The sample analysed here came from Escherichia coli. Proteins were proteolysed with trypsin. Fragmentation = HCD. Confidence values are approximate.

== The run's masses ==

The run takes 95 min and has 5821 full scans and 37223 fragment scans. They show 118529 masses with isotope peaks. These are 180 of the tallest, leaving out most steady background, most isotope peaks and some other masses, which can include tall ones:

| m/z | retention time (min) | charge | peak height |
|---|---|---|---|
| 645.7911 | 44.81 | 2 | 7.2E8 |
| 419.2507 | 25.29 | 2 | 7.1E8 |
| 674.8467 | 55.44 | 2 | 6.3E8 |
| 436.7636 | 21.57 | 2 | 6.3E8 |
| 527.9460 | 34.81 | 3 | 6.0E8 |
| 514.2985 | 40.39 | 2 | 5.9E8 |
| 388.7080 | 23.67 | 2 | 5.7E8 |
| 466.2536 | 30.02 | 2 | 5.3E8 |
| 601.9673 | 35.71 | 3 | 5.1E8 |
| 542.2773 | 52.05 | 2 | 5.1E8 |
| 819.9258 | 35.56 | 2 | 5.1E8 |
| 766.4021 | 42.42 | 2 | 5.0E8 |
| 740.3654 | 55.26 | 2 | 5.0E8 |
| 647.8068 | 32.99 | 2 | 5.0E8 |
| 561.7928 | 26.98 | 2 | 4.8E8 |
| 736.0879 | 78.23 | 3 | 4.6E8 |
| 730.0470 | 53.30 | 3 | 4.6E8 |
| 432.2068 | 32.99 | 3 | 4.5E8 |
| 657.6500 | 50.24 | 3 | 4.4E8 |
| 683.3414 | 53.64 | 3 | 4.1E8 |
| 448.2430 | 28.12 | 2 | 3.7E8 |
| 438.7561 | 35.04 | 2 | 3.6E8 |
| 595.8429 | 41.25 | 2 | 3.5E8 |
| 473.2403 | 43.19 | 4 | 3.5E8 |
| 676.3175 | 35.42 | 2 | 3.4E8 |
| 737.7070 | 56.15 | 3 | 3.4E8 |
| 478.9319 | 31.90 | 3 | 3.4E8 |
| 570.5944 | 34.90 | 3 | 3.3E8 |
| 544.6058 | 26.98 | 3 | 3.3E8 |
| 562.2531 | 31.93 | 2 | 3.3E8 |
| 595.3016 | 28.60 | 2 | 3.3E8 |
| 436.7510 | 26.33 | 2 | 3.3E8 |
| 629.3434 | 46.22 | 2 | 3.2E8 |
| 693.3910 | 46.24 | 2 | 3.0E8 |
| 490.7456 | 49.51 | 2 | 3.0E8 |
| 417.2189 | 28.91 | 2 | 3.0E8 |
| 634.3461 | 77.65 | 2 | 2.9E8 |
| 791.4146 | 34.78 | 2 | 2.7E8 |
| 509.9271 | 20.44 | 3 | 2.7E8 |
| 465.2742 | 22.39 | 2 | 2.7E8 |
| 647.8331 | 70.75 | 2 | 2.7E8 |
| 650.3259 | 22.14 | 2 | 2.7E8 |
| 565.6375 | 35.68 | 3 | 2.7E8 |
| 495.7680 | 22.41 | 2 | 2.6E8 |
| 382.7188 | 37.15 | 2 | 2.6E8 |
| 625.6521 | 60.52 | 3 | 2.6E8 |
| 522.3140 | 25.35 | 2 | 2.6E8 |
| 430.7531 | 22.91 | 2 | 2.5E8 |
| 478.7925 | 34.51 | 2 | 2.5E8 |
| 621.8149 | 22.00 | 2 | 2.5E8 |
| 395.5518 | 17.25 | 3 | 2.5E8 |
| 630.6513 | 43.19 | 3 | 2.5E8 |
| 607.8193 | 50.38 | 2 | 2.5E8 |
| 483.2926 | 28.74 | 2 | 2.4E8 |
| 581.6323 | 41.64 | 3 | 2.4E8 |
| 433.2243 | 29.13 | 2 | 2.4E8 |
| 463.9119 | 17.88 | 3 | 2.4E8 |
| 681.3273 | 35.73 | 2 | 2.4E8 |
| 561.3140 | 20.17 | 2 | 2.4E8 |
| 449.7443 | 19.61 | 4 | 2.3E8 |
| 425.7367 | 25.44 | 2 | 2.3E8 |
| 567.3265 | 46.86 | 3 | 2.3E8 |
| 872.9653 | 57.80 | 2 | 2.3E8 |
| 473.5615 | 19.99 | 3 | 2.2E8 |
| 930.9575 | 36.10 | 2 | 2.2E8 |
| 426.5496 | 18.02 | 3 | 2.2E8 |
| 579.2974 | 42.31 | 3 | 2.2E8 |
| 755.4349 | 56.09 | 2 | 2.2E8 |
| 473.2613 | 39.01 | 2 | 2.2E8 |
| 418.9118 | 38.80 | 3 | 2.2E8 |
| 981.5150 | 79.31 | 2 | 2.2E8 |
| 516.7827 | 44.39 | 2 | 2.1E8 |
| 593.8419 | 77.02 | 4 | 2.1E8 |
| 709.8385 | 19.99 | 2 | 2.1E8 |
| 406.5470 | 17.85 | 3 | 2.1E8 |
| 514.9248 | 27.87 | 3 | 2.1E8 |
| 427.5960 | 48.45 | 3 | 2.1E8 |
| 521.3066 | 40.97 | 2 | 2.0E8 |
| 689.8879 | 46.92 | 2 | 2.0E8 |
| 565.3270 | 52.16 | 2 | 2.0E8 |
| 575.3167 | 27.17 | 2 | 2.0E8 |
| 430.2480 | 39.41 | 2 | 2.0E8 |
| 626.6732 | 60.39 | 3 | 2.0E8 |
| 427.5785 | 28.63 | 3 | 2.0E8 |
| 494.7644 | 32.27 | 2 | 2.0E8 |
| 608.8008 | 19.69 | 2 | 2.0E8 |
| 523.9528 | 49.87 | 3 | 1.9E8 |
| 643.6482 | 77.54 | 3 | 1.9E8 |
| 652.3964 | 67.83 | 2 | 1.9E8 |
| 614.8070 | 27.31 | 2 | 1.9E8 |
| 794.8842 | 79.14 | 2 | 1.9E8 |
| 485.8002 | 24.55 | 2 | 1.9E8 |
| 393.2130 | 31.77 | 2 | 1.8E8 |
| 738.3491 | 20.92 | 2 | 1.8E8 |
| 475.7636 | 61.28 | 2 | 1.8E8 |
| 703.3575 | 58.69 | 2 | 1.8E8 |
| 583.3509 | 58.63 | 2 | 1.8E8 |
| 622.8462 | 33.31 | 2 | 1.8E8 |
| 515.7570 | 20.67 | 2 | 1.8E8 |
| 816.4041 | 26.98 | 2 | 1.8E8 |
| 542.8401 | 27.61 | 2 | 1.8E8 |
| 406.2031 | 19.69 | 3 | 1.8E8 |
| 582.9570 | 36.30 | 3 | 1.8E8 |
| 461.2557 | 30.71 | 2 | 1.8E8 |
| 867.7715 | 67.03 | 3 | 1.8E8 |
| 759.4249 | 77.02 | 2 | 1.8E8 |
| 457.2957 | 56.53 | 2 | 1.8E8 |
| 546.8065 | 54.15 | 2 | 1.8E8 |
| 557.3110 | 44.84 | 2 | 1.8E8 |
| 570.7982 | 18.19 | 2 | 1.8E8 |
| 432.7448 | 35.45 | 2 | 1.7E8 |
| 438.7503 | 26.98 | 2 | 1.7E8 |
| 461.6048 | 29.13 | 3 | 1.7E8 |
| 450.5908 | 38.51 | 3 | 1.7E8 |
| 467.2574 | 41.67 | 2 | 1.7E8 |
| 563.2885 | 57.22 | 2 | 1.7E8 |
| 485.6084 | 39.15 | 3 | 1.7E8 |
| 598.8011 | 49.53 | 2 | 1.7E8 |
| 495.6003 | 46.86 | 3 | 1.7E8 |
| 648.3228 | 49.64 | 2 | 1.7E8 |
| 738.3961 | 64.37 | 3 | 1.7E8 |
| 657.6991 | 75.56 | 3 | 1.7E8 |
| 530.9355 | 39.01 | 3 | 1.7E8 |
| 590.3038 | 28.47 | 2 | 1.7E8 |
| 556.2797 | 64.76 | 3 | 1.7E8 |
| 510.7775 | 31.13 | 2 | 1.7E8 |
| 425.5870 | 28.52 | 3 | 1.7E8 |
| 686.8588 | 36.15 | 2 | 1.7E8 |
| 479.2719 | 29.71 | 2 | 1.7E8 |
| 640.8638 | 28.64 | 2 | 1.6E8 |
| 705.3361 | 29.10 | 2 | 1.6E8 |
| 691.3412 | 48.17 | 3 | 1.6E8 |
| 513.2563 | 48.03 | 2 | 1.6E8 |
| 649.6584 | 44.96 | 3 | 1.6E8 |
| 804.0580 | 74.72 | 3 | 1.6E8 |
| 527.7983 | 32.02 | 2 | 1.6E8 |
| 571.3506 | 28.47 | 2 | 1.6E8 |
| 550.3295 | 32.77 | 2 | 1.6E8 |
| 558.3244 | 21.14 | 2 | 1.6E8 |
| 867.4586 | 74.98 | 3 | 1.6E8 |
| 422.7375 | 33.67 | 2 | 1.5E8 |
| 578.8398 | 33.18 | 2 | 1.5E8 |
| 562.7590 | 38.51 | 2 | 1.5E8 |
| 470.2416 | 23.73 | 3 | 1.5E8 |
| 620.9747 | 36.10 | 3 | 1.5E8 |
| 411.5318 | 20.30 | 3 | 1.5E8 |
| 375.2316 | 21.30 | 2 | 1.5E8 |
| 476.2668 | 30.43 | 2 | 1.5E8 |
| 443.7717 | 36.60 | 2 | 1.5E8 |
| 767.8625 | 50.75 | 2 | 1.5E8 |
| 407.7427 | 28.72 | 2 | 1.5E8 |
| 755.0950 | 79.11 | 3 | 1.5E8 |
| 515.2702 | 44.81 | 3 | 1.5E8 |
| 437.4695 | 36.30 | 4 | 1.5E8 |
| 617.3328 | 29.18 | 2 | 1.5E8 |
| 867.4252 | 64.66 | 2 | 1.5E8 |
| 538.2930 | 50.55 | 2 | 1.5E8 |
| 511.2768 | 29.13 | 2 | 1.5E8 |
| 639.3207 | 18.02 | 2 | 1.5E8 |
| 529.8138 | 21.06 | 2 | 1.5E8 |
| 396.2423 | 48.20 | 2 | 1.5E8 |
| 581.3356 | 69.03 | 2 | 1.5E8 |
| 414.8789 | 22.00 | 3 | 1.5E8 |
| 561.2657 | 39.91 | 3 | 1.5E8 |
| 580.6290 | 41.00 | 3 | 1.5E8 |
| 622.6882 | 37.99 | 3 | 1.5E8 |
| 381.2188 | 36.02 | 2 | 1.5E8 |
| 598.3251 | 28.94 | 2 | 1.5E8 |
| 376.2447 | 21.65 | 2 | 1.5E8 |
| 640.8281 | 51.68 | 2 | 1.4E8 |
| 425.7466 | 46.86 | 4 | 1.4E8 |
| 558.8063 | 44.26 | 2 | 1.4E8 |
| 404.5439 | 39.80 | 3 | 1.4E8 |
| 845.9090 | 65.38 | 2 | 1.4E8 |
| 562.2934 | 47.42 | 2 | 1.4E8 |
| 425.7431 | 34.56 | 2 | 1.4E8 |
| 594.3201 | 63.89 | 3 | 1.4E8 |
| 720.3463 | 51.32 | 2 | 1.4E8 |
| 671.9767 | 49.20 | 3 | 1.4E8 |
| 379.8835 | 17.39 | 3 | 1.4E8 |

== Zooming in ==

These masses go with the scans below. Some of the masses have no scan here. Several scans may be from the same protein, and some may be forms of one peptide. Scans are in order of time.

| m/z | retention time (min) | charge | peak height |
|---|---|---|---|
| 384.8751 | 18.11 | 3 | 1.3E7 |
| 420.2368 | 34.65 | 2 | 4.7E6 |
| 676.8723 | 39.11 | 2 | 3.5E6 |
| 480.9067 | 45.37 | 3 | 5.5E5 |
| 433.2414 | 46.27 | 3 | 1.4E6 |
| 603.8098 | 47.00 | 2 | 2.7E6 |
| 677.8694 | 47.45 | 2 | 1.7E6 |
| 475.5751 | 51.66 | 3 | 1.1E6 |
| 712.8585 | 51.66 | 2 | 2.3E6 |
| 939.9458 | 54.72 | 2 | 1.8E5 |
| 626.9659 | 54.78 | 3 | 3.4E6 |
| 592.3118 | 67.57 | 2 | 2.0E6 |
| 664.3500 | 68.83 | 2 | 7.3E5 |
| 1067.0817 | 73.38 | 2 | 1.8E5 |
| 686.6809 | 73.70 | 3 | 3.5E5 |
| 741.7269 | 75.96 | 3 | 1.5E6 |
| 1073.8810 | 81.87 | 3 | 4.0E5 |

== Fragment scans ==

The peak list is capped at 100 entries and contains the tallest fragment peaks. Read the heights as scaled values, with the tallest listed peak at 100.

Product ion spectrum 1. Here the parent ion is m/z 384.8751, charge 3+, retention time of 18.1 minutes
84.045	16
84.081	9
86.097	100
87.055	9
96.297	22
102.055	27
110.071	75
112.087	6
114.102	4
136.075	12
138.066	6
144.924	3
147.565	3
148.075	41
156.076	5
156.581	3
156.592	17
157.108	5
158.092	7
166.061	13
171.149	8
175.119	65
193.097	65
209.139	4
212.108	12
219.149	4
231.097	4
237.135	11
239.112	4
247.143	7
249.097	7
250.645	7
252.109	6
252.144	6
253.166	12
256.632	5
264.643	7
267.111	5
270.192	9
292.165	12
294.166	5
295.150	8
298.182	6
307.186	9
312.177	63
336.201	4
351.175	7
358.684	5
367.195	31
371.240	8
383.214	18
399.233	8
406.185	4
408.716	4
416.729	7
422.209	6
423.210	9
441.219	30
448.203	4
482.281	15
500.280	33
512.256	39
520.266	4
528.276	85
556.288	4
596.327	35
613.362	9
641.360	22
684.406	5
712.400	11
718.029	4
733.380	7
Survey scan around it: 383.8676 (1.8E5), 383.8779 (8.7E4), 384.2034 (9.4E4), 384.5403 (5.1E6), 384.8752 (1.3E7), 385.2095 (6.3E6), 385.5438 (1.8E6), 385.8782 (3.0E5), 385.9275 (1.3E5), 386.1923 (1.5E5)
ID: LREELAEHR - secure
Peaks accounted for: [(84.045, "imm(E-H2O)"), (86.097, "imm(L/I)"), (102.055, "imm(E)"), (110.071, "imm(H)"), (112.087, "imm(R-NH3)"), (156.592, "y2++"), (157.108, "y1-H2O"), (158.092, "y1-NH3"), (175.119, "y1"), (212.108, "y3-H2O++"), (239.112, "int EH-CO"), (249.097, "int EH-H2O"), (253.166, "b2-NH3"), (256.632, "y4++"), (264.643, "b4++"), (267.111, "int EH"), (270.192, "b2"), (294.166, "y2-H2O"), (295.150, "y2-NH3"), (312.177, "y2"), (371.240, "a3"), (399.233, "b3"), (423.210, "y3-H2O"), (441.219, "y3"), (500.280, "a4"), (512.256, "y4"), (520.266, "y8++"), (528.276, "b4"), (613.362, "a5"), (641.360, "b5"), (684.406, "a6"), (712.400, "b6")]

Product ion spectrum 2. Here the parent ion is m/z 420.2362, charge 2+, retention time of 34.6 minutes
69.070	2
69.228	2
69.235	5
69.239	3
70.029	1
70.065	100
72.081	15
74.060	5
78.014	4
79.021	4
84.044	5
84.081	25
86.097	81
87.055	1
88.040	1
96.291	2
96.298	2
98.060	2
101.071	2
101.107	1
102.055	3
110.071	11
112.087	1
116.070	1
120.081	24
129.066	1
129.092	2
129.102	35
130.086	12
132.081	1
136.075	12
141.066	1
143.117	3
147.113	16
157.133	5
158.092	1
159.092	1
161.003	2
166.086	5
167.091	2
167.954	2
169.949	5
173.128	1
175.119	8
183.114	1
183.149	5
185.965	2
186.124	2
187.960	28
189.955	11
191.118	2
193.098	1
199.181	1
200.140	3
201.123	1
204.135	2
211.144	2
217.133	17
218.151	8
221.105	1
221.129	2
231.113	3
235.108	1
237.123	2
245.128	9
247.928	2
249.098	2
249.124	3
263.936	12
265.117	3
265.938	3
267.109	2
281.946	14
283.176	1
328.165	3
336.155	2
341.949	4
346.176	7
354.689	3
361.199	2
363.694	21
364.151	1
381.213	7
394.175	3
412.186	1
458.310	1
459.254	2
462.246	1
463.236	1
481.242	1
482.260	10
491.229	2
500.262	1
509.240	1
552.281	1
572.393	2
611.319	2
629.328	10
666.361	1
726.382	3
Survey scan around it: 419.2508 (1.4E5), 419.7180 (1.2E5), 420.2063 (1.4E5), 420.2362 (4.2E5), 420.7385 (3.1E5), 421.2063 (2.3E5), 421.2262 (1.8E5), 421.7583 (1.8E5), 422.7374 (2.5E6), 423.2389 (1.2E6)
ID: LPFTYAK - secure
Peaks accounted for: [(70.065, "imm(P)"), (74.060, "imm(T)"), (84.081, "imm(K-NH3)"), (86.097, "imm(L/I)"), (101.107, "imm(K)"), (120.081, "imm(F)"), (129.102, "y1-H2O"), (130.086, "y1-NH3"), (136.075, "imm(Y)"), (147.113, "y1"), (183.149, "a2"), (200.140, "y2-H2O"), (201.123, "y2-NH3"), (211.144, "b2"), (217.133, "int PF-CO"), (218.151, "y2"), (221.129, "int FT-CO"), (231.113, "int FT-H2O"), (235.108, "int YA"), (237.123, "int TY-CO"), (245.128, "int PF"), (249.124, "int FT"), (265.117, "int TY"), (328.165, "int PFT-H2O"), (336.155, "int TYA"), (346.176, "int PFT"), (354.689, "y6-H2O++"), (363.694, "y6++"), (381.213, "y3"), (394.175, "int FTY-H2O"), (412.186, "int FTY"), (459.254, "b4"), (482.260, "y4"), (509.240, "int PFTY"), (611.319, "y5-H2O"), (629.328, "y5"), (726.382, "y6")]

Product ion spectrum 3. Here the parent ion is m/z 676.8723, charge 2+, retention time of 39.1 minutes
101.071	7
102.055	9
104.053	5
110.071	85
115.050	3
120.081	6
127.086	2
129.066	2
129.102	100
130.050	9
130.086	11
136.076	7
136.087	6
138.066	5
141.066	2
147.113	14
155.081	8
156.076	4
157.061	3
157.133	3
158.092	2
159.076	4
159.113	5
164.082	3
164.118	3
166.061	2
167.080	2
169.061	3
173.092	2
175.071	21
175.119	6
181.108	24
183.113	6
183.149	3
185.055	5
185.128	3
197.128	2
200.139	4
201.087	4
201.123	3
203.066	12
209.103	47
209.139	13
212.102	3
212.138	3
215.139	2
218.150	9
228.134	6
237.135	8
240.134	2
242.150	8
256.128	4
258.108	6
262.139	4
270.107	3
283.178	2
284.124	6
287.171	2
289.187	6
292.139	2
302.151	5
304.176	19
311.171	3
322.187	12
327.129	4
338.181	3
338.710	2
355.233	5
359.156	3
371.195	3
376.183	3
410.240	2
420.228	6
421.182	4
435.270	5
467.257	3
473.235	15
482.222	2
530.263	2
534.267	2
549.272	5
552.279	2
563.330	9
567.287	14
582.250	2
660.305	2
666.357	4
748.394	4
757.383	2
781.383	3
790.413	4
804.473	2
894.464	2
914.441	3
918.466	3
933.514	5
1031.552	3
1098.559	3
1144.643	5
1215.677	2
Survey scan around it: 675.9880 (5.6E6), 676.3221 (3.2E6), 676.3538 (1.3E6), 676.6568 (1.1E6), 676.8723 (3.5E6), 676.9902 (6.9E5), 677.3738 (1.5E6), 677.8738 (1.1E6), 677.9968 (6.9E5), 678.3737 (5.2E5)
ID: HALLQIQEMAAK - secure
Peaks accounted for: [(101.071, "imm(Q)"), (102.055, "imm(E)"), (104.053, "imm(M)"), (110.071, "imm(H)"), (129.102, "y1-H2O"), (130.086, "y1-NH3"), (147.113, "y1"), (181.108, "a2"), (200.139, "y2-H2O"), (201.123, "y2-NH3"), (209.103, "b2"), (218.150, "y2"), (289.187, "y3"), (304.176, "b3-H2O"), (322.187, "b3"), (338.710, "b6++"), (355.233, "int LLQ"), (371.195, "int IQE"), (420.228, "y4"), (435.270, "b4"), (467.257, "b8++"), (549.272, "y5"), (563.330, "b5"), (660.305, "y6-NH3"), (790.413, "y7"), (804.473, "b7"), (918.466, "y8"), (933.514, "b8"), (1031.552, "y9"), (1144.643, "y10"), (1215.677, "y11")]

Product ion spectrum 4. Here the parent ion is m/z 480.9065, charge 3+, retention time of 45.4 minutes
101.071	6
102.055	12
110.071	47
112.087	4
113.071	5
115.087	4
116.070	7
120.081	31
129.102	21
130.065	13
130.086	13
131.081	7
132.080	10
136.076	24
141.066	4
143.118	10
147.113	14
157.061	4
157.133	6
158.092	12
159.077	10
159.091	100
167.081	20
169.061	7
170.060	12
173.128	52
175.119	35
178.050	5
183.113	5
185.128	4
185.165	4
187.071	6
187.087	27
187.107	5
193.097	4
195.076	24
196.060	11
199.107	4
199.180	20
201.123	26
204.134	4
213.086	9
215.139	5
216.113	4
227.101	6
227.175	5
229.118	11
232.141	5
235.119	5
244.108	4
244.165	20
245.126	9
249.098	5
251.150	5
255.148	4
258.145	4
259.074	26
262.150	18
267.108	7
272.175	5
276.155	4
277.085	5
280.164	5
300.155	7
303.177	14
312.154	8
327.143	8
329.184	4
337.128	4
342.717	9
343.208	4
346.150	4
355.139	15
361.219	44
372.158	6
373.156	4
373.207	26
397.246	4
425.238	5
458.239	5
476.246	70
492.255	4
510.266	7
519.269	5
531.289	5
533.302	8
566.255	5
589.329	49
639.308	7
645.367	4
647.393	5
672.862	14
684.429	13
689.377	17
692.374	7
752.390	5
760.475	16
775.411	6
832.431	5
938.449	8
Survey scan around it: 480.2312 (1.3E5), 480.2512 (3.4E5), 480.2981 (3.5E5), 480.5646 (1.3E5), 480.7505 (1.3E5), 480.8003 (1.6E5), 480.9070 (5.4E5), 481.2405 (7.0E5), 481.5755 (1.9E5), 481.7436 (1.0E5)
ID: EM[Oxidation]LLDAIEHPEK - secure
Peaks accounted for: [(102.055, "a1"), (110.071, "imm(H)"), (129.102, "y1-H2O"), (130.086, "y1-NH3"), (147.113, "y1"), (187.107, "y3++"), (213.086, "b2-CH4SO"), (258.145, "y2-H2O"), (259.074, "b2-H2O"), (276.155, "y2"), (277.085, "b2"), (372.158, "b3-H2O"), (373.207, "y3"), (492.255, "y4-H2O"), (510.266, "y4"), (639.308, "y5"), (752.390, "y6"), (938.449, "y8")]

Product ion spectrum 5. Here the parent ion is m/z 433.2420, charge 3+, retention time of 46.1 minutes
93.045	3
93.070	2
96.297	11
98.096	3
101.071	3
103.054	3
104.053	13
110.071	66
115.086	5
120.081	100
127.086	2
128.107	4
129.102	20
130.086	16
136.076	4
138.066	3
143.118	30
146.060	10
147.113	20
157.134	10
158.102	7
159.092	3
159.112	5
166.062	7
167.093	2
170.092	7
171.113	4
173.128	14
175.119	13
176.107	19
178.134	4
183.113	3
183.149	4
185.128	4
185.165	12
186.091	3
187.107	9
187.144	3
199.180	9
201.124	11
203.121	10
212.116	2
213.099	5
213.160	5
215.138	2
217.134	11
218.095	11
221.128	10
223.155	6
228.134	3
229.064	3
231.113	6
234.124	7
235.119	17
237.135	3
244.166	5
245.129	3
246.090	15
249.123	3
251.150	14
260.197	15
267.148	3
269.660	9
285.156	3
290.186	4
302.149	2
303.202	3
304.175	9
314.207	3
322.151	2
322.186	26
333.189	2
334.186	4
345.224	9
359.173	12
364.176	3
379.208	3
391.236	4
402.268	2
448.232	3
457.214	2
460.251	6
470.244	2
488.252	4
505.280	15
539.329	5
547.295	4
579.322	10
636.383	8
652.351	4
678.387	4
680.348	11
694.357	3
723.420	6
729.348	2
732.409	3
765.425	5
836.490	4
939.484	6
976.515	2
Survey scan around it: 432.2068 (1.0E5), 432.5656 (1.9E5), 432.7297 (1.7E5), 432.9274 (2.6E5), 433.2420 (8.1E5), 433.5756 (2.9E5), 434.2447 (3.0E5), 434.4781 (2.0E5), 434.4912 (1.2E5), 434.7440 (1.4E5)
ID: ALHPFGGINMIK - secure
Peaks accounted for: [(104.053, "imm(M)"), (110.071, "imm(H)"), (120.081, "imm(F)"), (129.102, "y1-H2O"), (130.086, "y1-NH3"), (147.113, "y1"), (157.134, "a2"), (185.128, "b2"), (228.134, "int GGI"), (260.197, "y2"), (285.156, "int GIN"), (302.149, "int PFG"), (304.175, "b3-H2O"), (322.186, "b3"), (359.173, "int INM"), (391.236, "y3"), (488.252, "y4-NH3"), (505.280, "y4"), (652.351, "a7"), (680.348, "b7"), (732.409, "y7")]

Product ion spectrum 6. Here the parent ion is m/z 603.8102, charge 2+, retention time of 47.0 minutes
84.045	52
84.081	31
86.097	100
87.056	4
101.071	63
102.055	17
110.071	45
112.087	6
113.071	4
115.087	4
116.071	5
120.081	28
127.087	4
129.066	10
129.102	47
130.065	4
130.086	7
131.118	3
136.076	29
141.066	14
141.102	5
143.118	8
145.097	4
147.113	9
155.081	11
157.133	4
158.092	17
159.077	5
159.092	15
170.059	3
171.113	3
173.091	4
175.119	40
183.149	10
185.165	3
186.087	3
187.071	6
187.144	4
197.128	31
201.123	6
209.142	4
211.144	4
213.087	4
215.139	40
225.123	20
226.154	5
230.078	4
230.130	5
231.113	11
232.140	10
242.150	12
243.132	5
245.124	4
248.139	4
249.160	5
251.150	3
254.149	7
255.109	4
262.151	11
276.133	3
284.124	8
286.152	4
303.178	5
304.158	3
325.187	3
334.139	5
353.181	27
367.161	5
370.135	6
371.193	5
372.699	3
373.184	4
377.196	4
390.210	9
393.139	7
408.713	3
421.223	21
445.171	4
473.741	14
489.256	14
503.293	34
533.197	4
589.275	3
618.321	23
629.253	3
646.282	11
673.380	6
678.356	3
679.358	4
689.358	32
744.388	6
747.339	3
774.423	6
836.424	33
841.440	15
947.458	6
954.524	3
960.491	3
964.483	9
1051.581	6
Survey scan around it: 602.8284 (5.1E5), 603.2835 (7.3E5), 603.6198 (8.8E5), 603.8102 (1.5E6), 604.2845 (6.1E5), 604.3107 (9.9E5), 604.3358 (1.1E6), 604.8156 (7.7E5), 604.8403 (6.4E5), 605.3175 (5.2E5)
ID: ELQFADLQSR - secure
Peaks accounted for: [(84.045, "imm(E-H2O)"), (86.097, "imm(L/I)"), (101.071, "imm(Q)"), (102.055, "a1"), (112.087, "imm(R-NH3)"), (120.081, "imm(F)"), (158.092, "y1-NH3"), (175.119, "y1"), (215.139, "a2"), (225.123, "b2-H2O"), (243.132, "b2"), (245.124, "y2-NH3"), (262.151, "y2"), (334.139, "int FAD"), (353.181, "b3-H2O"), (371.193, "b3"), (373.184, "y3-NH3"), (390.210, "y3"), (473.741, "y8-H2O++"), (503.293, "y4"), (618.321, "y5"), (689.358, "y6"), (836.424, "y7"), (947.458, "y8-NH3"), (964.483, "y8")]

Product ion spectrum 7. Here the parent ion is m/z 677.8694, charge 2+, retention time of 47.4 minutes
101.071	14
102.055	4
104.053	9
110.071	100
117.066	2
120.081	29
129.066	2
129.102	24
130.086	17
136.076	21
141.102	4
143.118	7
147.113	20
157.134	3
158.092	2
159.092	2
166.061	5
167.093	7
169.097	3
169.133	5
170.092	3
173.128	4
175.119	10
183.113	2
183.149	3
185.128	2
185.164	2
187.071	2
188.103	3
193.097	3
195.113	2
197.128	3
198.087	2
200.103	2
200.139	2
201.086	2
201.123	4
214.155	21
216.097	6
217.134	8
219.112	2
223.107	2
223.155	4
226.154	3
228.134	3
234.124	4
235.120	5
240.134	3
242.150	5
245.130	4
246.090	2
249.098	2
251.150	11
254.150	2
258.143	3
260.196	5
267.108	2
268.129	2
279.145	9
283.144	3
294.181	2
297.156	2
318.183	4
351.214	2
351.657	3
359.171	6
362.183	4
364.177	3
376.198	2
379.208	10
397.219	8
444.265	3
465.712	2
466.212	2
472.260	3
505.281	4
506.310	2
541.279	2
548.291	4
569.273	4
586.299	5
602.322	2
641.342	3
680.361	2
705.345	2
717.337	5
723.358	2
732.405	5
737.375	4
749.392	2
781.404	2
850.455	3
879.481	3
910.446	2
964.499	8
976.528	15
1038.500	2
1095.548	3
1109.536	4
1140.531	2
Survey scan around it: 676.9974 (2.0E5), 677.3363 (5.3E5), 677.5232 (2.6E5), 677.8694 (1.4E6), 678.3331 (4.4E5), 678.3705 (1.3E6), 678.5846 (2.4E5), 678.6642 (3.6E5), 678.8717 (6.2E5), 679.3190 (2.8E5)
Against scan 5, the neutral mass is about 57.02 Da heavier. The peaks in common include scan 5's y1, y2, y4 and y7. Shifted by that mass: that scan's b2 to 242.150, b3 to 379.208, b7 to 737.375.
ID: [Carbamidomethyl]-ALHPFGGINMIK - favoured; alternatively ALH[Carbamidomethyl]PFGGINMIK - outside chance
The doubt is over which residue is modified.
Peaks accounted for, assuming the first: [(101.071, "a1"), (104.053, "imm(M)"), (110.071, "imm(H)"), (120.081, "imm(F)"), (129.066, "b1"), (129.102, "y1-H2O"), (130.086, "y1-NH3"), (147.113, "y1"), (200.139, "int IN-CO"), (214.155, "a2"), (217.134, "int PF-CO"), (223.155, "int LH-CO"), (228.134, "int IN"), (235.120, "int HP"), (242.150, "b2"), (245.130, "int PF"), (246.090, "int NM"), (251.150, "int LH"), (260.196, "y2"), (351.214, "a3"), (359.171, "int PFGG"), (379.208, "b3"), (472.260, "int INMI"), (505.281, "y4"), (586.299, "int PFGGIN"), (732.405, "y7"), (737.375, "b7"), (850.455, "b8"), (879.481, "y8"), (964.499, "b9"), (976.528, "y9"), (1095.548, "b10")]

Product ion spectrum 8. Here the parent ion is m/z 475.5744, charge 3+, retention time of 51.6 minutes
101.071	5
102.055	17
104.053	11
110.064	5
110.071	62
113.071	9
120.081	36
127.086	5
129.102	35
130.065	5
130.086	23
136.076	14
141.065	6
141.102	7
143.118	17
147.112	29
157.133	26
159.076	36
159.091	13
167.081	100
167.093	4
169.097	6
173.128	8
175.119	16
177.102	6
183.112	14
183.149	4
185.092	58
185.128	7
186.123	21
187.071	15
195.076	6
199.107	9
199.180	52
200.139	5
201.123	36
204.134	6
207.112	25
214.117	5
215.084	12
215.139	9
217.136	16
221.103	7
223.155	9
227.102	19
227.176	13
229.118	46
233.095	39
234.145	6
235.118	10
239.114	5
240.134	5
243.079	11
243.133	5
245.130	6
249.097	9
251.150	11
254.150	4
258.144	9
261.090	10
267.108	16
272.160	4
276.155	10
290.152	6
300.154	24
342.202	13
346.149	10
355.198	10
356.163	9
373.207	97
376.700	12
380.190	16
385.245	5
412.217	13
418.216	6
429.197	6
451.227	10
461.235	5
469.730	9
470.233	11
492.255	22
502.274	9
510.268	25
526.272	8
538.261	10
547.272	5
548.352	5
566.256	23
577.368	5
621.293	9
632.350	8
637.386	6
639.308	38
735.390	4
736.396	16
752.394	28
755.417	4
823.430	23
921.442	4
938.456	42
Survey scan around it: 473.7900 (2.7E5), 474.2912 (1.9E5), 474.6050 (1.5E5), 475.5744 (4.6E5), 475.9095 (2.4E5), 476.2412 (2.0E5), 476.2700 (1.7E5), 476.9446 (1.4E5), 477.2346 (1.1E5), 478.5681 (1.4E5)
Relative to scan 4, this peptide measures about 16.00 Da lighter. The peaks in common include scan 4's y1, y2, y3, y4, y5, y6 and y8. Moved by the same mass: that scan's b2 to 261.090.
ID: EMLLDAIEHPEK - secure
Peaks accounted for: [(102.055, "a1"), (104.053, "imm(M)"), (110.071, "imm(H)"), (129.102, "y1-H2O"), (130.086, "y1-NH3"), (147.112, "y1"), (233.095, "a2"), (243.079, "b2-H2O"), (258.144, "y2-H2O"), (261.090, "b2"), (276.155, "y2"), (300.154, "int LDA"), (342.202, "int LLD"), (355.198, "y3-H2O"), (356.163, "b3-H2O"), (373.207, "y3"), (376.700, "y6++"), (380.190, "int IEH"), (412.217, "y7++"), (429.197, "int DAIE"), (451.227, "int AIEH"), (469.730, "y8++"), (492.255, "y4-H2O"), (510.268, "y4"), (526.272, "y9++"), (621.293, "y5-H2O"), (639.308, "y5"), (752.394, "y6"), (823.430, "y7"), (938.456, "y8")]

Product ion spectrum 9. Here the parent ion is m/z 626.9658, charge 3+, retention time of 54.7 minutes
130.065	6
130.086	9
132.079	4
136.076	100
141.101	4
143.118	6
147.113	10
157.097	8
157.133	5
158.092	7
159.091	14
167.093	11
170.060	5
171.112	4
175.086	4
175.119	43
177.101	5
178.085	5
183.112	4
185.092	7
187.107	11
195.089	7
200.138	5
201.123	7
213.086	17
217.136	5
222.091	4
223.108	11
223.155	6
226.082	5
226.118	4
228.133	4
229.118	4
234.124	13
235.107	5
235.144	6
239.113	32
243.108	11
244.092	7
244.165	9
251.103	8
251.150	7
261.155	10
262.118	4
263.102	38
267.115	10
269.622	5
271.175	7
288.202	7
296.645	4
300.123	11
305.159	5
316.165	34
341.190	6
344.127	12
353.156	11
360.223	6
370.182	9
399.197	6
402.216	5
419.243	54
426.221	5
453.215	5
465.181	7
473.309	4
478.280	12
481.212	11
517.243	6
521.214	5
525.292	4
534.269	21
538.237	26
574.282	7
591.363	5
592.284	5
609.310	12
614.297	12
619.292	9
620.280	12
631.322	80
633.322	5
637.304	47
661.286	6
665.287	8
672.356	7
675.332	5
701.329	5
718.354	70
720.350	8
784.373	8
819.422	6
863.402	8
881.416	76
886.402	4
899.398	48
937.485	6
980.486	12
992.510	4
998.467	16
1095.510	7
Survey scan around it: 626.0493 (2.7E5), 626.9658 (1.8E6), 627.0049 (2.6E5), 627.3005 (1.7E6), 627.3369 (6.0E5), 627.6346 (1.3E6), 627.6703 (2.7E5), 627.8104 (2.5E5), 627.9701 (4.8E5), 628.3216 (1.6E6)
ID: THNQGVFDVYSPDMLR - secure
Peaks accounted for: [(136.076, "imm(Y)"), (157.097, "int GV"), (158.092, "y1-NH3"), (175.119, "y1"), (185.092, "int SP"), (213.086, "int PD"), (223.108, "int YS-CO"), (235.107, "int FD-CO"), (239.113, "b2"), (243.108, "int NQ"), (251.103, "int YS"), (263.102, "int FD"), (269.622, "b5++"), (271.175, "y2-NH3"), (288.202, "y2"), (316.165, "y5++"), (344.127, "int PDM"), (353.156, "b3"), (399.197, "int NQGV"), (402.216, "y3-NH3"), (419.243, "y3"), (481.212, "b4"), (517.243, "y4-NH3"), (521.214, "b5-NH3"), (534.269, "y4"), (538.237, "b5"), (609.310, "a6"), (614.297, "y5-NH3"), (619.292, "b6-H2O"), (620.280, "b6-NH3"), (631.322, "y5"), (637.304, "b6"), (701.329, "y6-NH3"), (718.354, "y6"), (784.373, "b7"), (863.402, "y7-H2O"), (881.416, "y7"), (899.398, "b8"), (980.486, "y8"), (998.467, "b9"), (1095.510, "y9")]

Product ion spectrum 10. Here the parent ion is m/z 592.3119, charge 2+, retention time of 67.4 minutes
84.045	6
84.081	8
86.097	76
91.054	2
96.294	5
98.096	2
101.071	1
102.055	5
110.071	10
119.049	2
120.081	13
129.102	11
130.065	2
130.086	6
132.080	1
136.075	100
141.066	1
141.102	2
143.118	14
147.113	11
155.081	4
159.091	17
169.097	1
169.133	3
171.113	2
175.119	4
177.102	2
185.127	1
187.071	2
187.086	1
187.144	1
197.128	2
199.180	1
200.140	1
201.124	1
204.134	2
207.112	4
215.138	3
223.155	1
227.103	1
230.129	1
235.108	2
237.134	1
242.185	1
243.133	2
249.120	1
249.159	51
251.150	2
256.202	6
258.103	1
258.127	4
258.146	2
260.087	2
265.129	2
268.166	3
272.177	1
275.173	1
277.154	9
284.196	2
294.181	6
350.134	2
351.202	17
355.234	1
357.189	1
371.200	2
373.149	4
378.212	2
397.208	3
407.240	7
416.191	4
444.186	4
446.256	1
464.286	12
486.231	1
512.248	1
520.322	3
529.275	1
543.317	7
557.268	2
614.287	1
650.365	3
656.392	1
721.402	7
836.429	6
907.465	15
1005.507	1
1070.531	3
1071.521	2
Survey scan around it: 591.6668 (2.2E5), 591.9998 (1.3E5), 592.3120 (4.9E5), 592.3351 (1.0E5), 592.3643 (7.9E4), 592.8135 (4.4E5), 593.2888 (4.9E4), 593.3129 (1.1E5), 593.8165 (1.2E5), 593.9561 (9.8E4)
ID: LYADAWLGFK - secure
Peaks accounted for: [(84.081, "imm(K-NH3)"), (86.097, "imm(L/I)"), (120.081, "imm(F)"), (129.102, "y1-H2O"), (130.086, "y1-NH3"), (136.075, "imm(Y)"), (143.118, "int LG-CO"), (147.113, "y1"), (159.091, "imm(W)"), (171.113, "int LG"), (187.071, "int AD"), (207.112, "int YA-CO"), (235.108, "int YA"), (249.159, "a2"), (277.154, "b2"), (294.181, "y2"), (350.134, "int YAD"), (351.202, "y3"), (357.189, "int WLG"), (373.149, "int DAW"), (444.186, "int ADAW"), (464.286, "y4"), (486.231, "int DAWL"), (650.365, "y5"), (721.402, "y6"), (836.429, "y7"), (907.465, "y8"), (1070.531, "y9")]

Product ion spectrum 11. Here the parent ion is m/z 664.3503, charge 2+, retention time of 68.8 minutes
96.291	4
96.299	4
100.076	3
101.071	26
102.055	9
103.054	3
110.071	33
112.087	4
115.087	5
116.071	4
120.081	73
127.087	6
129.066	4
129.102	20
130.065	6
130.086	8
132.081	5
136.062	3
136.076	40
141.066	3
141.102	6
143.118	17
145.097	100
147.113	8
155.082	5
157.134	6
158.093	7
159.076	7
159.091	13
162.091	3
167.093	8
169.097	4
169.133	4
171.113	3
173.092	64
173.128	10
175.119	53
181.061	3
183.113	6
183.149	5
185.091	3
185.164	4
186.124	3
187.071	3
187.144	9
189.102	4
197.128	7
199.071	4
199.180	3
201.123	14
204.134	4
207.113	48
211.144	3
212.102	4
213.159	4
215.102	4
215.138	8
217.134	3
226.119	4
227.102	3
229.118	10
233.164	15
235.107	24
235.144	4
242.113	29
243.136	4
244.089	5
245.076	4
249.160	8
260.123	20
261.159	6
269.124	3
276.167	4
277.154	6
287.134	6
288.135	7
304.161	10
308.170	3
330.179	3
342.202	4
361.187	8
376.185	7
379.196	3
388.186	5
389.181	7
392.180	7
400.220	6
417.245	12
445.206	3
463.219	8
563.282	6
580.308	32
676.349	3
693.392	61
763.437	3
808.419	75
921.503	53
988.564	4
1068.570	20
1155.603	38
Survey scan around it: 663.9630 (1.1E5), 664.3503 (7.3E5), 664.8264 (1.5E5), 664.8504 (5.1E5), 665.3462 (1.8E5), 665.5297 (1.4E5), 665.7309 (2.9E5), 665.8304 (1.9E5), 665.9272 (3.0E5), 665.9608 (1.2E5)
ID: TASFLDIYIER - secure
Peaks accounted for: [(102.055, "imm(E)"), (112.087, "imm(R-NH3)"), (120.081, "imm(F)"), (136.076, "imm(Y)"), (141.066, "int AS-H2O"), (145.097, "a2"), (155.082, "b2-H2O"), (158.093, "y1-NH3"), (159.076, "int AS"), (173.092, "b2"), (175.119, "y1"), (201.123, "int LD-CO"), (207.113, "int SF-CO"), (215.138, "int IE-CO"), (229.118, "int LD"), (233.164, "int FL-CO"), (235.107, "int SF"), (242.113, "b3-H2O"), (243.136, "int IE"), (249.160, "int IY-CO"), (260.123, "b3"), (261.159, "int FL"), (277.154, "int IY"), (287.134, "y2-NH3"), (304.161, "y2"), (342.202, "int LDI"), (376.185, "int FLD"), (389.181, "b4-H2O"), (392.180, "int DIY"), (400.220, "y3-NH3"), (417.245, "y3"), (463.219, "int SFLD"), (563.282, "y4-NH3"), (580.308, "y4"), (693.392, "y5"), (808.419, "y6"), (921.503, "y7"), (1068.570, "y8"), (1155.603, "y9")]

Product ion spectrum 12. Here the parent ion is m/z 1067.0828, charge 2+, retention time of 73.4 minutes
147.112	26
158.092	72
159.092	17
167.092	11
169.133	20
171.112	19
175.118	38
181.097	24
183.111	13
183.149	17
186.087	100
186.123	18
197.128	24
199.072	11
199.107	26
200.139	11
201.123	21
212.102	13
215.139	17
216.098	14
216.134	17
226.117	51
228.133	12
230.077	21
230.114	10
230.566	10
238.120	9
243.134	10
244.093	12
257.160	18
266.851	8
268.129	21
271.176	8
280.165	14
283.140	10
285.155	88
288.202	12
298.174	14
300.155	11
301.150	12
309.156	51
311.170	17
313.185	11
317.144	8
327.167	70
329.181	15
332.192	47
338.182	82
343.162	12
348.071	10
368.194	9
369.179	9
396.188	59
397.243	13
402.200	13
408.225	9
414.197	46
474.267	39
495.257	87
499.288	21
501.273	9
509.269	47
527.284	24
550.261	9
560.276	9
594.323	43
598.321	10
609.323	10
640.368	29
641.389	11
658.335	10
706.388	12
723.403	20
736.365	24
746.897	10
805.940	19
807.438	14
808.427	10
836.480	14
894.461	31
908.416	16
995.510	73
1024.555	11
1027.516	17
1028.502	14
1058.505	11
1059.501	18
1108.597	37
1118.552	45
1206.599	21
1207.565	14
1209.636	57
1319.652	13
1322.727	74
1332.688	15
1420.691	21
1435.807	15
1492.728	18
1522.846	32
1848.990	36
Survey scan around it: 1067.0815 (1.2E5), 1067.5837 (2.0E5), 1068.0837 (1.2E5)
ID: NAVPTQSILTITSNVVYGQK - secure
Peaks accounted for: [(147.112, "y1"), (158.092, "a2"), (186.087, "b2"), (257.160, "a3"), (268.129, "b3-NH3"), (280.165, "int VPT-H2O"), (283.140, "int SNV-H2O"), (285.155, "b3"), (298.174, "int VPT"), (301.150, "int SNV"), (309.156, "int PTQ-H2O"), (311.170, "int QSI-H2O"), (313.185, "int NVV"), (317.144, "int TQS"), (327.167, "int PTQ"), (329.181, "int QSI"), (332.192, "y3"), (402.200, "int TSNV"), (414.197, "int PTQS"), (495.257, "y4"), (527.284, "int PTQSI"), (594.323, "y5"), (640.368, "int PTQSIL"), (807.438, "y7"), (894.461, "y8"), (995.510, "y9"), (1108.597, "y10"), (1209.636, "y11"), (1322.727, "y12"), (1435.807, "y13"), (1522.846, "y14"), (1848.990, "y17")]

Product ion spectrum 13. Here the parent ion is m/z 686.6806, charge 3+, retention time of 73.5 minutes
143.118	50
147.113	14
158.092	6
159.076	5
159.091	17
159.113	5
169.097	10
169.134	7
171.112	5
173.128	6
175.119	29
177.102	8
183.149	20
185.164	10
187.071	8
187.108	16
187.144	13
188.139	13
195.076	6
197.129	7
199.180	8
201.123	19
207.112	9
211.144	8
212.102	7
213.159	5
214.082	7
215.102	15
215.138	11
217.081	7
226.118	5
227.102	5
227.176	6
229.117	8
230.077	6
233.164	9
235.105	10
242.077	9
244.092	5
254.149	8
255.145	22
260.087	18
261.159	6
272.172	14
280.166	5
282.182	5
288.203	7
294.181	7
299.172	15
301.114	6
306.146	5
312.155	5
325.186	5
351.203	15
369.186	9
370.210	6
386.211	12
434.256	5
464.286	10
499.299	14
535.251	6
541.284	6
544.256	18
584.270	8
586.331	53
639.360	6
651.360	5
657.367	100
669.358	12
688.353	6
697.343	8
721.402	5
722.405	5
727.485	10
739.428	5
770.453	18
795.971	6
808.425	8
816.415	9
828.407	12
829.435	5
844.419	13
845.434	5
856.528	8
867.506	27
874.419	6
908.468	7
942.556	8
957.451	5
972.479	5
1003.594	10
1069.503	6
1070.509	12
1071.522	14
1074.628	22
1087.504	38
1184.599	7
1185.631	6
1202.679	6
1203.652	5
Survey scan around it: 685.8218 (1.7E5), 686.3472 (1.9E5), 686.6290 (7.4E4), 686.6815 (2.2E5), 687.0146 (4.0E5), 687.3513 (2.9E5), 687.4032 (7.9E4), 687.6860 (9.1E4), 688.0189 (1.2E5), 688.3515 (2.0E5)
ID: VDIDTSDKLYADAWLGFK with an M+1 precursor - probable
Peaks accounted for: [(147.113, "y1"), (159.091, "imm(W)"), (187.108, "a2"), (215.102, "b2"), (294.181, "y2"), (351.203, "y3"), (464.286, "y4"), (544.256, "b5"), (721.402, "y6"), (722.405, "y6 isotope"), (874.419, "b8")]

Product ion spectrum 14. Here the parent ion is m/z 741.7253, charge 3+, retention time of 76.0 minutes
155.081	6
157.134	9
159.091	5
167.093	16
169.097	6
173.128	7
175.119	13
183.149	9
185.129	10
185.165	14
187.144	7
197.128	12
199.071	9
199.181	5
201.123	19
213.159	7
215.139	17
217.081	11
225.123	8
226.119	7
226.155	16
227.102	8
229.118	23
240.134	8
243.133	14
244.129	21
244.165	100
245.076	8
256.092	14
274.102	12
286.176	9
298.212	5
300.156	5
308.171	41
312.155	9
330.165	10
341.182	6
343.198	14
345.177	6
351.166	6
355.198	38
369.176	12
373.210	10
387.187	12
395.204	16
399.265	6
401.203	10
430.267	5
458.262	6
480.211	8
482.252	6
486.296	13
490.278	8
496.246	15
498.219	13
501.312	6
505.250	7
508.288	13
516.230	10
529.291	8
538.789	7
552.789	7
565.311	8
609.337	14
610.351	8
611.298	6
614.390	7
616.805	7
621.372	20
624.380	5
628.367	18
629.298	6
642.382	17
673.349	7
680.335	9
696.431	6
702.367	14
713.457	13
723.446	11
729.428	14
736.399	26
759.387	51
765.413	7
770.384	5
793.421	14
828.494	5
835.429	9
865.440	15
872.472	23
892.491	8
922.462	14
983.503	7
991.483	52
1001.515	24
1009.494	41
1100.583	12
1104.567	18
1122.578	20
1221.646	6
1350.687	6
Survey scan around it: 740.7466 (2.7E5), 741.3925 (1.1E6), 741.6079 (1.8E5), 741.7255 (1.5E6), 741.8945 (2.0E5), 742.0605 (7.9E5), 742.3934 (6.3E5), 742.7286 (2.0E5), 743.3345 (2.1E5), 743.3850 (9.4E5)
ID: SGVLTGLPDGYGRGRIIGDYR with an M+1 precursor - uncertain; alternatively SGVLTGLPDGYGRGRIIDGYR with an M+1 precursor - outside chance
The order of two neighbouring residues is in doubt.
Peaks accounted for, assuming the first: [(175.119, "y1"), (226.119, "b3-H2O"), (244.129, "b3"), (430.267, "a5"), (458.262, "b5"), (610.351, "b7-H2O"), (628.367, "b7"), (736.399, "y6")]

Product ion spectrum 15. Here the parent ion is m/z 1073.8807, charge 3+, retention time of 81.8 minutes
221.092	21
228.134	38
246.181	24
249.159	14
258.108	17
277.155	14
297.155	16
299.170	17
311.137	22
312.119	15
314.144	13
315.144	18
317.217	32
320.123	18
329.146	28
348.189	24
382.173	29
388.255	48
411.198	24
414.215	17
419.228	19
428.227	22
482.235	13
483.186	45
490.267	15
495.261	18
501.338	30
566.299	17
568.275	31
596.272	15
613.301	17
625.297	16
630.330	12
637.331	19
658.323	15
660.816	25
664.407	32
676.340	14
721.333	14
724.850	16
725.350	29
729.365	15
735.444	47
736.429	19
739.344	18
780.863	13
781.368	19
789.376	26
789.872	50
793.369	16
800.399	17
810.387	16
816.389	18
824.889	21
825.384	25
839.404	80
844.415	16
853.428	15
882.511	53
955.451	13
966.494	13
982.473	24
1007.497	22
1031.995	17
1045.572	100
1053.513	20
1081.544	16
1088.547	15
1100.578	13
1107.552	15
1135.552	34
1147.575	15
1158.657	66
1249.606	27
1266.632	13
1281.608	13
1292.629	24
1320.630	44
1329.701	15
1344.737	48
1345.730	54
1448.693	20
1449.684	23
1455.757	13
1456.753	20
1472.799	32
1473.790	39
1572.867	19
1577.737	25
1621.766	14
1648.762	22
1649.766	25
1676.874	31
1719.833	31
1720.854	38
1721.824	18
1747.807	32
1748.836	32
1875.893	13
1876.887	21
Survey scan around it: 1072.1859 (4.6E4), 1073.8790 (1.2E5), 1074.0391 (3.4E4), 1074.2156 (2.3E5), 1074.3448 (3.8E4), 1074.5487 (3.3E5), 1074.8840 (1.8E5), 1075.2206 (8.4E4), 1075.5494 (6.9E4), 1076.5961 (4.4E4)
ID: YGFDISRPAQNAQEAVQWLYFAYLAAVK - secure
Peaks accounted for: [(221.092, "b2"), (228.134, "int VQ"), (246.181, "y2"), (249.159, "int LY-CO"), (258.108, "int QE"), (277.155, "int LY"), (297.155, "int PAQ"), (299.170, "int AVQ"), (311.137, "int YF"), (314.144, "int AQN"), (315.144, "int QW"), (317.217, "y3"), (320.123, "int GFD"), (329.146, "int AQE"), (348.189, "int AYL"), (382.173, "int YFA"), (388.255, "y4"), (411.198, "b7-H2O++"), (414.215, "int VQW"), (419.228, "int AYLA"), (428.227, "int QWL"), (482.235, "int PAQNA"), (483.186, "b4"), (495.261, "int LYFA"), (501.338, "y5"), (568.275, "b10++"), (596.272, "b5"), (625.297, "b11++"), (660.816, "b12++"), (664.407, "y6"), (724.850, "b13++"), (725.350, "b13++ isotope"), (735.444, "y7"), (780.863, "b14-NH3++"), (781.368, "b14-NH3++ isotope"), (789.376, "b14++"), (824.889, "b15++"), (825.384, "b15++ isotope"), (839.404, "b7"), (882.511, "y8"), (1007.497, "b9"), (1045.572, "y9"), (1107.552, "a10"), (1135.552, "b10"), (1158.657, "y10"), (1249.606, "b11"), (1292.629, "a12"), (1320.630, "b12"), (1344.737, "y11"), (1345.730, "y11 isotope"), (1448.693, "b13"), (1449.684, "b13 isotope"), (1455.757, "y12-NH3"), (1456.753, "y12-NH3 isotope"), (1472.799, "y12"), (1577.737, "b14"), (1648.762, "b15"), (1649.766, "b15 isotope"), (1875.893, "b17"), (1876.887, "b17 isotope")]

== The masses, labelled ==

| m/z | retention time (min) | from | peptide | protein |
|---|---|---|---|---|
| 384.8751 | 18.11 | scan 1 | LREELAEHR | tdcE |
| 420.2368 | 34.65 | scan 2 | LPFTYAK | tdcE |
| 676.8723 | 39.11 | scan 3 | HALLQIQEMAAK | tdcE |
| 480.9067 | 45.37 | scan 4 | EM[Oxidation]LLDAIEHPEK | tdcE |
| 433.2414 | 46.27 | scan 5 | ALHPFGGINMIK | tdcE |
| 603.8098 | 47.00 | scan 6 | ELQFADLQSR | tdcE |
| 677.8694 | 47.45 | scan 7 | [Carbamidomethyl]-ALHPFGGINMIK (site uncertain) | tdcE |
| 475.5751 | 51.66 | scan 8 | EMLLDAIEHPEK | tdcE |
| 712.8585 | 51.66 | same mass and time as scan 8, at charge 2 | EMLLDAIEHPEK | tdcE |
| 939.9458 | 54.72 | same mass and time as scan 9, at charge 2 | THNQGVFDVYSPDMLR | tdcE |
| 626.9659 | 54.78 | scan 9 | THNQGVFDVYSPDMLR | tdcE |
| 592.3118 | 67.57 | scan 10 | LYADAWLGFK | tdcE |
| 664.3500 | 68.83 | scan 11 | TASFLDIYIER | tdcE |
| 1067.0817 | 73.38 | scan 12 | NAVPTQSILTITSNVVYGQK | tdcE |
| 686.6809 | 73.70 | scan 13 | VDIDTSDKLYADAWLGFK with an M+1 precursor | tdcE |
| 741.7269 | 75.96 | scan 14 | SGVLTGLPDGYGRGRIIGDYR with an M+1 precursor (uncertain) | tdcE, if the peptide is right |
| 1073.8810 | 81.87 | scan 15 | YGFDISRPAQNAQEAVQWLYFAYLAAVK | tdcE |

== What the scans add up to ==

- Scans 1, 2, 3, 4, 5, 6, 7, 8, 9, 10, 11, 12, 13 and 15: 12 peptides of PFL-like enzyme TdcE (tdcE, P42632). These scans cover residues 3-20, 113-124, 148-163, 202-211, 224-272, 284-294, 601-620, 659-665 and 718-729 of its 764 residues. Scan 14 may belong here too.